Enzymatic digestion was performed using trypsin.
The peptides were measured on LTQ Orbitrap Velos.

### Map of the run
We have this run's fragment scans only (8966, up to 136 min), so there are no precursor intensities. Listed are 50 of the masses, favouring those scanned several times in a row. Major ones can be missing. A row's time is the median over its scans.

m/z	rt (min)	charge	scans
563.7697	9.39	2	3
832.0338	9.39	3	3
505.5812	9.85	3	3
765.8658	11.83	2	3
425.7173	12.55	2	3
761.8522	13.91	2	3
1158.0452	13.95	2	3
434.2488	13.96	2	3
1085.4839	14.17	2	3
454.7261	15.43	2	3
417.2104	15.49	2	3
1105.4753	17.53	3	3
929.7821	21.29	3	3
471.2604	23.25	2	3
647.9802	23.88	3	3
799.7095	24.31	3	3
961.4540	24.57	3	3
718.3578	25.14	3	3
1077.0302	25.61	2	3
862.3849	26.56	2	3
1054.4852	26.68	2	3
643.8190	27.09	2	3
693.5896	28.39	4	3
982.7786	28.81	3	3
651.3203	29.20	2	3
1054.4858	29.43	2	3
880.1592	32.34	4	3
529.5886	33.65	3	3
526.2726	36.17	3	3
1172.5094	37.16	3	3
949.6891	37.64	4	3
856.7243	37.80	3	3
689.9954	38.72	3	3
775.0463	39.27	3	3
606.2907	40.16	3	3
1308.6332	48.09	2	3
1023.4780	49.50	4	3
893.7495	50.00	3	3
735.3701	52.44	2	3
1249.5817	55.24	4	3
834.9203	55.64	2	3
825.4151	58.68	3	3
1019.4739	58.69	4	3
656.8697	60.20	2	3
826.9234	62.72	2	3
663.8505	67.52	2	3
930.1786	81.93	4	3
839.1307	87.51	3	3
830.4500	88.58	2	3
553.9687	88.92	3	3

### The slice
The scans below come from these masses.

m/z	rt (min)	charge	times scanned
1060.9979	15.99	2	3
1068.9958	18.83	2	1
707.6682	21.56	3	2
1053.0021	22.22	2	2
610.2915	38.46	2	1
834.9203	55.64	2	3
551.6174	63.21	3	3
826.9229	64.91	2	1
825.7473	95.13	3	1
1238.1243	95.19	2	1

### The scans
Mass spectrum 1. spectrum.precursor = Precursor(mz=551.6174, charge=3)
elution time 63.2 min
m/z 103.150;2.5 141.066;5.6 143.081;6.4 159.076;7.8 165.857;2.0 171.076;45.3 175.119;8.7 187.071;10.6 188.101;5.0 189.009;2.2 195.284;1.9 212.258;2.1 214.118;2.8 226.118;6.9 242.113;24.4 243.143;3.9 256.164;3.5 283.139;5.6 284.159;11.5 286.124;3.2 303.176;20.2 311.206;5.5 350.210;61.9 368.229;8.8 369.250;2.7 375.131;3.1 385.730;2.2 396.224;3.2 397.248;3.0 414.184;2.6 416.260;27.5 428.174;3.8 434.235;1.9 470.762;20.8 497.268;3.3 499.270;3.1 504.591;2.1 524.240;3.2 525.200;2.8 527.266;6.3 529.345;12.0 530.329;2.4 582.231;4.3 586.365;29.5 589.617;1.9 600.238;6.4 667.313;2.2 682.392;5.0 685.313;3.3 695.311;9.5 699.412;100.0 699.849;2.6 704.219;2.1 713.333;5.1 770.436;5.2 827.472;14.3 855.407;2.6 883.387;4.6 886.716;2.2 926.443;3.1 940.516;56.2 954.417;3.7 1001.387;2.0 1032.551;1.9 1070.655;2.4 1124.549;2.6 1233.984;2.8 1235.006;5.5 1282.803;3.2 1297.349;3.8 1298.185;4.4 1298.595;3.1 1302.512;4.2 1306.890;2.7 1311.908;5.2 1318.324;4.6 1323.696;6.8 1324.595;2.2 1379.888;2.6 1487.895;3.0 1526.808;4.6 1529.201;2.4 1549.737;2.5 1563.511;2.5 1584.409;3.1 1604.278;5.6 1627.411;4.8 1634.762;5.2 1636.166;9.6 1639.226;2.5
Putative peptide: GEMGPAGIP(ox)GAP(ox)GLIGAR
Reliability: very likely
Close rivals: nothing close
Explained peaks:
int. P(ox)G-CO 143.081
a2+ 159.076
int. P(ox)G 171.076
y1+ 175.119
b2+ 187.071
int. GPA 226.118
int. P(ox)GA 242.113
int. GPAG 283.139
int. GIP(ox) 284.159
y3+ 303.176
y7++ 350.210
b4+ 375.131
y8++ 385.730
y4+ 416.260
y10++ 470.762
y5+ 529.345
b7-H2O+ 582.231
y6+ 586.365
b7+ 600.238
y7-NH3+ 682.392
b8-H2O+ 695.311
y7+ 699.412
b8+ 713.333
y9+ 827.472
b10+ 883.387
y10+ 940.516

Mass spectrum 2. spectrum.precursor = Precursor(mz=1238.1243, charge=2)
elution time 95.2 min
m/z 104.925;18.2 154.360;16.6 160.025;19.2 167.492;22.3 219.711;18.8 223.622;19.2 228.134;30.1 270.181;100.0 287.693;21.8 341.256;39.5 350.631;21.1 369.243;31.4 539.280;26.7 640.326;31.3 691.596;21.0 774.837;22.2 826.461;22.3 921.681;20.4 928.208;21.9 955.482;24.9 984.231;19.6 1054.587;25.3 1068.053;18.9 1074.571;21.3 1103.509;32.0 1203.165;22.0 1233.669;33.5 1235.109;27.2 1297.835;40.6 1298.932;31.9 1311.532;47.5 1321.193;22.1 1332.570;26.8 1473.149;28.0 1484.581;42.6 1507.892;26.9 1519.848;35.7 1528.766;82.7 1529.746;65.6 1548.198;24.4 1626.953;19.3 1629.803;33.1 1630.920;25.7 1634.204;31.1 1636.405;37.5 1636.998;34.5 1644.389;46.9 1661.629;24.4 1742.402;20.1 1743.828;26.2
Putative peptide: VGLVQFSDTPVTEFSLDTYQTK
Reliability: very likely
Close rivals: nothing close
Explained peaks:
b3+ 270.181
a4+ 341.256
b4+ 369.243
y4+ 539.280
y5+ 640.326
y8+ 955.482
y19++ 1103.509
y13+ 1528.766
y14+ 1629.803

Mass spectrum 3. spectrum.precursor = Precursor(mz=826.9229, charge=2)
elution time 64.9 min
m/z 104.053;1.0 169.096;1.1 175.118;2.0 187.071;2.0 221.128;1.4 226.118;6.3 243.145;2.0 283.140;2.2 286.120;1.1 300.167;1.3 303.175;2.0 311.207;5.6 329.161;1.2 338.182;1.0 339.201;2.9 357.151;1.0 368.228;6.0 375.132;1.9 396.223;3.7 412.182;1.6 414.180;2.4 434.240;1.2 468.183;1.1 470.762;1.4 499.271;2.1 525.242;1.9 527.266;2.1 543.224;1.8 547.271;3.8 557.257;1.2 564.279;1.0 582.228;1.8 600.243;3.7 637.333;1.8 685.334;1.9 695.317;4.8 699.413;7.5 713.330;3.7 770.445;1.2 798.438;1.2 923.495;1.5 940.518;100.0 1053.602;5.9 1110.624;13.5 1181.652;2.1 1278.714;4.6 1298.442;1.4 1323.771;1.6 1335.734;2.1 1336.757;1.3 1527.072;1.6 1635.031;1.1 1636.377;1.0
The same neutral mass as scan 1, at another charge, but 2 min later. The peaks in common include scan 1's b4+, b7+, b8+, y1+, y3+, y7+, y10+ and y10++.
Putative peptide: GEMGPAGIP(ox)GAP(ox)GLIGAR
Reliability: likely
Close rivals: nothing close
Explained peaks:
imm(M) 104.053
int. PA 169.096
y1+ 175.118
b2+ 187.071
int. GPA 226.118
int. GPAG 283.140
int. MGP 286.120
y3+ 303.175
int. PAGI 339.201
b4+ 375.132
int. P(ox)GAP(ox)G 412.182
y10++ 470.762
b6+ 543.224
b7-H2O+ 582.228
b7+ 600.243
a8+ 685.334
b8-H2O+ 695.317
y7+ 699.413
b8+ 713.330
y8+ 770.445
y10-NH3+ 923.495
y10+ 940.518
y11+ 1053.602
y12+ 1110.624
y13+ 1181.652
y14+ 1278.714
y15+ 1335.734

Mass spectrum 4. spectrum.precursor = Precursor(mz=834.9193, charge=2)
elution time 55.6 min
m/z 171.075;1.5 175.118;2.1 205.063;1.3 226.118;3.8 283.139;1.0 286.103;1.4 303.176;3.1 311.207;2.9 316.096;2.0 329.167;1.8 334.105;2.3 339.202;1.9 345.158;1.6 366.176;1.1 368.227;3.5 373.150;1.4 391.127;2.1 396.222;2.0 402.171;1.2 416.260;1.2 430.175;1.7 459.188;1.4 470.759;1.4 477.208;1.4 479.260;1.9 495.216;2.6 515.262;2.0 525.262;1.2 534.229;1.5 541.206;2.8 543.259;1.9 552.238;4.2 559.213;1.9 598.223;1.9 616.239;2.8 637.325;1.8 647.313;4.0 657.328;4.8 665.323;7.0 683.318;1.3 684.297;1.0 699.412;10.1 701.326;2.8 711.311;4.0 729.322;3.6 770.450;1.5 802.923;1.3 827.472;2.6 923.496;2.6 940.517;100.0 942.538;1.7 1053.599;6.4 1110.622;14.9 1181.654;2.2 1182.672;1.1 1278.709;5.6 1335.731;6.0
Relative to scan 1, this peptide measures about 15.99 Da heavier. Shared peaks include scan 1's y1+, y3+, y4+, y7+, y9+, y10+ and y10++. Moved by the same mass: that scan's b4+ to 391.127, b7+ to 616.239, b8+ to 729.322.
Putative peptide: GEM(ox)GPAGIP(ox)GAP(ox)GLIGAR
Reliability: likely
Close rivals: nothing close
Explained peaks:
int. P(ox)G 171.075
y1+ 175.118
int. M(ox)G 205.063
int. GPA 226.118
int. GPAG 283.139
y3+ 303.176
b3-H2O+ 316.096
b3+ 334.105
int. PAGI 339.202
int. M(ox)GPA 373.150
b4+ 391.127
y4+ 416.260
y10++ 470.759
b6-CH4SO+ 495.216
int. P(ox)GAP(ox)GL 525.262
b6-H2O+ 541.206
b7-CH4SO+ 552.238
b6+ 559.213
b7-H2O+ 598.223
b7+ 616.239
b8-CH4SO+ 665.323
y7+ 699.412
a8+ 701.326
b8-H2O+ 711.311
b8+ 729.322
y8+ 770.450
precursor-CH4SO++ 802.923
y9+ 827.472
y10-NH3+ 923.496
y10+ 940.517
y11+ 1053.599
y12+ 1110.622
y13+ 1181.654
y14+ 1278.709
y15+ 1335.731

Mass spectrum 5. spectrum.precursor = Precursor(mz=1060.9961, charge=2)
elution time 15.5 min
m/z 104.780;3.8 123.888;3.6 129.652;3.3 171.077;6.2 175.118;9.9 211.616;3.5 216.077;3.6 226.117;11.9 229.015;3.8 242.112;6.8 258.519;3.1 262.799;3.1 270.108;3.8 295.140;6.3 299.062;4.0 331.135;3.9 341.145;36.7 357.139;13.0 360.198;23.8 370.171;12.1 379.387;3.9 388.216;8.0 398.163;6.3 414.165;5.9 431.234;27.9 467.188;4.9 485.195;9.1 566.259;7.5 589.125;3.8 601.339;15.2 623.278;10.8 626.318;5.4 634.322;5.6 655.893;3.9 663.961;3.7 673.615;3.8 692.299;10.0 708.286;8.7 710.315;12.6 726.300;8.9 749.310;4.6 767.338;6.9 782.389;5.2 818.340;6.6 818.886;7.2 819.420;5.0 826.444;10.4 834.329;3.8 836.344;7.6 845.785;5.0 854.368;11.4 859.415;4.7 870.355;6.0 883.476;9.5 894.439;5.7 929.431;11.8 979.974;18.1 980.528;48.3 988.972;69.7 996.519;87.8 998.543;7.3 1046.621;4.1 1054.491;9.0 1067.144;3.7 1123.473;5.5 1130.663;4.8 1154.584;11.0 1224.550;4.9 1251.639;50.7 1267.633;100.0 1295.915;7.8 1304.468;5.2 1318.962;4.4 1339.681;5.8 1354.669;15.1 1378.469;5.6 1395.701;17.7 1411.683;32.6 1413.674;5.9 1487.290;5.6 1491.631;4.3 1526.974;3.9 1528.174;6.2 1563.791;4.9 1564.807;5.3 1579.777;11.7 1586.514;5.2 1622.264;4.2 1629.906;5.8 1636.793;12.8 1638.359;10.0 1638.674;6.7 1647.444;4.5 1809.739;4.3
Putative peptide: GSPGADGPAGSP(ox)GTP(ox)GPQGIAGQR
Reliability: likely
Close rivals: nothing close
Explained peaks:
int. P(ox)G 171.077
y1+ 175.118
int. PQ 226.117
b3+ 242.112
int. DGP 270.108
int. PGAD 341.145
y3+ 360.198
b5+ 370.171
int. PGADG 398.163
y4+ 431.234
b6-H2O+ 467.188
b6+ 485.195
y6+ 601.339
y13++ 634.322
b9-H2O+ 692.299
b9+ 710.315
b10-H2O+ 749.310
b10+ 767.338
y8+ 826.444
b11-H2O+ 836.344
b11+ 854.368
y9+ 883.476
y22-H2O++ 979.974
y22++ 988.972
y10+ 996.519
y12+ 1154.584
y13+ 1267.633
y14+ 1354.669
y15+ 1411.683
y17+ 1579.777
y18+ 1636.793

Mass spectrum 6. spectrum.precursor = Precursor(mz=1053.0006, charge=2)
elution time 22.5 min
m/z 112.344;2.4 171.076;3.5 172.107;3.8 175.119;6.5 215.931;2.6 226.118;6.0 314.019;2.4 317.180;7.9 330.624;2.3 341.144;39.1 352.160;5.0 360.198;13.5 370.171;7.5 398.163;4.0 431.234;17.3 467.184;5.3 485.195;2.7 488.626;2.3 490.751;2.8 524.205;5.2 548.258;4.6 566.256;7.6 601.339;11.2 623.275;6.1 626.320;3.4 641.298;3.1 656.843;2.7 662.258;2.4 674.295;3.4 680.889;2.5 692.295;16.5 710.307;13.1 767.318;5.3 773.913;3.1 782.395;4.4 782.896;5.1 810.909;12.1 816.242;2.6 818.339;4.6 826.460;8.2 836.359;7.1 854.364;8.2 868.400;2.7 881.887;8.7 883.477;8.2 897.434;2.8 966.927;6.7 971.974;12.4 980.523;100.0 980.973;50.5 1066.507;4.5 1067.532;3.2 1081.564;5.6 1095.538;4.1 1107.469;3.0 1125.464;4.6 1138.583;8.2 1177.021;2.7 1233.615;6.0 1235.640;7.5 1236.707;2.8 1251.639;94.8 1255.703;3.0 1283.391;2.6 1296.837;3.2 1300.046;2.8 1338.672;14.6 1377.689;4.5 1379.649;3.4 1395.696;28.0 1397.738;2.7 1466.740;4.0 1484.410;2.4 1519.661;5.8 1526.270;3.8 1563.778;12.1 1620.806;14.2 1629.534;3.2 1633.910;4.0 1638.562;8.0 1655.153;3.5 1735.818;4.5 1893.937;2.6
Putative peptide: GSPGADGPAGSP(ox)GTPGPQGIAGQR
Reliability: very likely
Close rivals: nothing close
Explained peaks:
int. P(ox)G 171.076
y1+ 175.119
int. PQ 226.118
int. PGAD 341.144
b5-H2O+ 352.160
y3+ 360.198
b5+ 370.171
int. PGADG 398.163
y4+ 431.234
b6-H2O+ 467.184
b6+ 485.195
b7-H2O+ 524.205
y6+ 601.339
y13++ 626.320
b9-H2O+ 692.295
b9+ 710.307
b10+ 767.318
y17++ 782.395
y17++ M+1 782.896
y18++ 810.909
y8+ 826.460
b11-H2O+ 836.359
b11+ 854.364
y9+ 883.477
y22-H2O++ 971.974
y10+ 980.523
y22++ 980.973
y11+ 1081.564
b14-H2O+ 1107.469
b14+ 1125.464
y12+ 1138.583
y13-H2O+ 1233.615
y13+ 1251.639
y14+ 1338.672
y15-H2O+ 1377.689
y15+ 1395.696
y16+ 1466.740
y17+ 1563.778
y18+ 1620.806
y19+ 1735.818

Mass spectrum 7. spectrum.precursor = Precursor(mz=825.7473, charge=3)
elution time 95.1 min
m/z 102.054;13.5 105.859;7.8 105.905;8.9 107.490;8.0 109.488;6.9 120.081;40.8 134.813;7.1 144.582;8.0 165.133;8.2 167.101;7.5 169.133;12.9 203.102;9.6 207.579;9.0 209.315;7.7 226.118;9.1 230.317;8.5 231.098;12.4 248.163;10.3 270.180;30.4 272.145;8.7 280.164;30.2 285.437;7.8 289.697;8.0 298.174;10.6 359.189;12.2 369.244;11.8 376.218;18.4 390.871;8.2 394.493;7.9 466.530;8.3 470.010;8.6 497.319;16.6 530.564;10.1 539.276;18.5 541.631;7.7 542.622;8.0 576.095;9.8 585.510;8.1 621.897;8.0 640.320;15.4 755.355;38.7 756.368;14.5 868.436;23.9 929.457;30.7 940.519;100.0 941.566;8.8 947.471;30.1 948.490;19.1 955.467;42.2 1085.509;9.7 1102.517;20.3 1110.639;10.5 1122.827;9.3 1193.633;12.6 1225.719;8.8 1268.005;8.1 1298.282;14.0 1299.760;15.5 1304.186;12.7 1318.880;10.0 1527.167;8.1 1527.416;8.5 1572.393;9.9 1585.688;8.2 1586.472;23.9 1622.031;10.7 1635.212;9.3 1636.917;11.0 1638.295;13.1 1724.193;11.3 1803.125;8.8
The same neutral mass as scan 2, in a different charge state and at about the same time. Shared peaks include scan 2's b3+, b4+, y4+, y5+ and y8+.
Putative peptide: VGLVQFSDTPVTEFSLDTYQTK
Reliability: very likely
Close rivals: nothing close
Explained peaks:
imm(E) 102.054
imm(F) 120.081
y2+ 248.163
b3+ 270.180
int. TPV-H2O 280.164
int. TPV 298.174
y3-NH3+ 359.189
b4+ 369.244
y3+ 376.218
y4+ 539.276
y5+ 640.320
y6+ 755.355
y13-NH3++ 756.368
y7+ 868.436
b9-H2O+ 929.457
b9+ 947.471
y8+ 955.467
y9-NH3+ 1085.509
y9+ 1102.517

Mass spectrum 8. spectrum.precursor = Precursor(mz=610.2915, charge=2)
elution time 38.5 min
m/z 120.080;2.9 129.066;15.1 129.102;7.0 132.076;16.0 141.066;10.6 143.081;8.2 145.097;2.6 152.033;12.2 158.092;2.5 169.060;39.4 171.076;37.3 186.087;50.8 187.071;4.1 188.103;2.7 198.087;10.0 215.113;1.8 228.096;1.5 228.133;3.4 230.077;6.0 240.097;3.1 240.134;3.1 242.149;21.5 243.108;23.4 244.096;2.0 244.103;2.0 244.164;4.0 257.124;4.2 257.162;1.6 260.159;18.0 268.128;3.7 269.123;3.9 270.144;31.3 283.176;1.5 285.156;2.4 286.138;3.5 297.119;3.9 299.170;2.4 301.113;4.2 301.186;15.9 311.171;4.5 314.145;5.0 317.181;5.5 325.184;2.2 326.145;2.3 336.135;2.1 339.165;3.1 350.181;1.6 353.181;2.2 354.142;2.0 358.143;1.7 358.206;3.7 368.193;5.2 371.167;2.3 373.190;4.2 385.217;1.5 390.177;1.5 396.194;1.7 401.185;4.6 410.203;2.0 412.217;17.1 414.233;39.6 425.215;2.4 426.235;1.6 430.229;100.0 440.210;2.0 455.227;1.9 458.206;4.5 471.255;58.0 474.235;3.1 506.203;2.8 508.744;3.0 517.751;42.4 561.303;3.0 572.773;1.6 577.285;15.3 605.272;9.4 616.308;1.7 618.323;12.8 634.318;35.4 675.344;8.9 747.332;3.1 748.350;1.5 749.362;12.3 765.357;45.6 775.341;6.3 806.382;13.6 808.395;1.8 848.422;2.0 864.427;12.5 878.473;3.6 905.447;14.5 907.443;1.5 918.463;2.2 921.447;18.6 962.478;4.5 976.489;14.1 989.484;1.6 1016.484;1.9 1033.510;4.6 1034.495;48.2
Putative peptide: GQP(ox)GVMGFP(ox)GP(ox)K
Reliability: likely
Close rivals: nothing close
Explained peaks:
imm(F) 120.080
y1-H2O+ 129.102
int. P(ox)G-CO 143.081
a2+ 158.092
b2-NH3+ 169.060
int. P(ox)G 171.076
b2+ 186.087
y2-H2O+ 242.149
y2+ 260.159
int. P(ox)GV 270.144
y3-H2O+ 299.170
y3+ 317.181
int. MGF 336.135
int. P(ox)GVM 401.185
y4-H2O+ 412.217
y4+ 430.229
b5+ 455.227
int. P(ox)GVMG 458.206
y10++ 517.751
int. P(ox)GVMGF 605.272
y6+ 634.318
y7+ 765.357
y8+ 864.427
y9+ 921.447
y10+ 1034.495

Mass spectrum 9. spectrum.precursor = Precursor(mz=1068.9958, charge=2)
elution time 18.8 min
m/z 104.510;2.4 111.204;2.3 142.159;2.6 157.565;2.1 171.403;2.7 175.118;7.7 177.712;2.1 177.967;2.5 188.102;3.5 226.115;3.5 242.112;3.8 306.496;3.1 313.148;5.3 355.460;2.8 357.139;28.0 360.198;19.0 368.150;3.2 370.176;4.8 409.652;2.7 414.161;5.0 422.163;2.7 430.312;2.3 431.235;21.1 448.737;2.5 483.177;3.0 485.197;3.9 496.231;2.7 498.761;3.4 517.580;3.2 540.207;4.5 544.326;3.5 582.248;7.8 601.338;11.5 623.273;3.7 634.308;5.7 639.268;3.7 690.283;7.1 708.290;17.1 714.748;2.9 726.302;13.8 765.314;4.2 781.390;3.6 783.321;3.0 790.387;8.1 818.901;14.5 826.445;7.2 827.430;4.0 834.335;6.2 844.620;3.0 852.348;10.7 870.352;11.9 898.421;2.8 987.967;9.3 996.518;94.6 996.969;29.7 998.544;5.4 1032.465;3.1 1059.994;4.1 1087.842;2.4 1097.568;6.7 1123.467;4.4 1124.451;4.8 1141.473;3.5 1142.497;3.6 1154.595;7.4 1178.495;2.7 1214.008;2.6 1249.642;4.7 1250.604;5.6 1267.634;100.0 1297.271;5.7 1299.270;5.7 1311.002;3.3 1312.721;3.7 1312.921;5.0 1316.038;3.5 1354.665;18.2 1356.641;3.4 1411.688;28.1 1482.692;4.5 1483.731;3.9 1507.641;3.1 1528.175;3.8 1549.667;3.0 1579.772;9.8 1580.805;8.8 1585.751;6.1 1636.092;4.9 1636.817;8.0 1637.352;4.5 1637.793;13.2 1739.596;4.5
Against scan 6, the neutral mass is about 31.99 Da heavier. The peaks in common include scan 6's y1+, y3+, y4+, y6+ and y8+. Moved by the same mass, divided by the ion's charge: scan 6's y22++ to 996.969.
Putative peptide: GSP(ox)GADGPAGSP(ox)GTP(ox)GPQGIAGQR
Reliability: likely
Close rivals: nothing close
Explained peaks:
y1+ 175.118
int. P(ox)GA 242.112
int. PAGS 313.148
int. P(ox)GAD 357.139
y3+ 360.198
b5-H2O+ 368.150
int. P(ox)GADG 414.161
y4+ 431.235
b6-H2O+ 483.177
b7-H2O+ 540.207
y5+ 544.326
y6+ 601.338
b9-H2O+ 708.290
b9+ 726.302
b10-H2O+ 765.314
y17-H2O++ 781.390
b10+ 783.321
y17++ 790.387
y18++ 818.901
y8+ 826.445
b11-H2O+ 852.348
b11+ 870.352
y22-H2O++ 987.967
y10+ 996.518
y22++ 996.969
precursor-H2O++ 1059.994
y11+ 1097.568
b14-H2O+ 1123.467
b14+ 1141.473
y12+ 1154.595
y13-NH3+ 1250.604
y13+ 1267.634
y14+ 1354.665
y15+ 1411.688
y17+ 1579.772
y18+ 1636.817

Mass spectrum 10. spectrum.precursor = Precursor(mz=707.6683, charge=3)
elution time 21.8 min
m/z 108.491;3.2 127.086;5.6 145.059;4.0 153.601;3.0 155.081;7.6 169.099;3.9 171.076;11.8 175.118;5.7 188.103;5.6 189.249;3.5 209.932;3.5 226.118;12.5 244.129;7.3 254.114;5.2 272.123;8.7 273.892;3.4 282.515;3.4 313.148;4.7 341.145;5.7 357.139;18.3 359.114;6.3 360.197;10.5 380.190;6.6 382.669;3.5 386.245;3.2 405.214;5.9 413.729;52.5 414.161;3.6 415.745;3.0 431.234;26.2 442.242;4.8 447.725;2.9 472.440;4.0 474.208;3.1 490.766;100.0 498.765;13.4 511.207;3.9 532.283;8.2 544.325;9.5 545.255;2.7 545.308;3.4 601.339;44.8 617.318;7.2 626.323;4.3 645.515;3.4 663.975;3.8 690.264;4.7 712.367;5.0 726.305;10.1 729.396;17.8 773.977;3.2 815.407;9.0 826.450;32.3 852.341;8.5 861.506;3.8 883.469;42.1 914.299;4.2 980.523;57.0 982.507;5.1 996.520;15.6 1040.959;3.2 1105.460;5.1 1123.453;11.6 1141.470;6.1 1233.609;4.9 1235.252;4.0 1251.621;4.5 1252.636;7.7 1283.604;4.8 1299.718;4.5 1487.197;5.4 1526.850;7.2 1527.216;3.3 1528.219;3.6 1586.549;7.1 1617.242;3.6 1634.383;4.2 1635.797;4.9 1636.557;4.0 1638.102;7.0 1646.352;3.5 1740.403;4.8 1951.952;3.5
Against scan 6, the neutral mass is about 16.00 Da heavier. Shared peaks include that scan's y1+, y3+, y4+, y6+, y8+, y9+, y10+ and y13++. Moved by the same mass: that scan's b9+ to 726.305, b14+ to 1141.470.
Putative peptide: GSP(ox)GADGPAGSP(ox)GTPGPQGIAGQR
Reliability: likely
Close rivals: nothing close
Explained peaks:
int. GP-CO 127.086
b2+ 145.059
int. GP 155.081
int. P(ox)G 171.076
y1+ 175.118
int. PQ 226.118
int. P(ox)GT-H2O 254.114
int. P(ox)GT 272.123
int. PAGS 313.148
int. ADGP 341.145
int. P(ox)GAD 357.139
y3+ 360.197
int. PGPQ 380.190
y8-NH3++ 405.214
y8++ 413.729
int. P(ox)GADG 414.161
y4+ 431.234
y9++ 442.242
y10++ 490.766
y11-H2O++ 532.283
y6+ 601.339
y13-H2O++ 617.318
y13++ 626.323
y7-NH3+ 712.367
b9+ 726.305
y7+ 729.396
y8+ 826.450
b11-H2O+ 852.341
y9+ 883.469
y10+ 980.523
b14-H2O+ 1123.453
b14+ 1141.470

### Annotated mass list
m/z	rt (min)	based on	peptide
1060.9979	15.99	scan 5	GSPGADGPAGSP(ox)GTP(ox)GPQGIAGQR (uncertain)
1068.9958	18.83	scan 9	GSP(ox)GADGPAGSP(ox)GTP(ox)GPQGIAGQR (uncertain)
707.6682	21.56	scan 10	GSP(ox)GADGPAGSP(ox)GTPGPQGIAGQR (uncertain)
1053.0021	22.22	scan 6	GSPGADGPAGSP(ox)GTPGPQGIAGQR
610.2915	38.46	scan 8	GQP(ox)GVMGFP(ox)GP(ox)K (uncertain)
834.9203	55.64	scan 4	GEM(ox)GPAGIP(ox)GAP(ox)GLIGAR (uncertain)
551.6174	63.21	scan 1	GEMGPAGIP(ox)GAP(ox)GLIGAR
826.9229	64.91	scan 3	GEMGPAGIP(ox)GAP(ox)GLIGAR (uncertain)
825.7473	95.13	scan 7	VGLVQFSDTPVTEFSLDTYQTK
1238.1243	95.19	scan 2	VGLVQFSDTPVTEFSLDTYQTK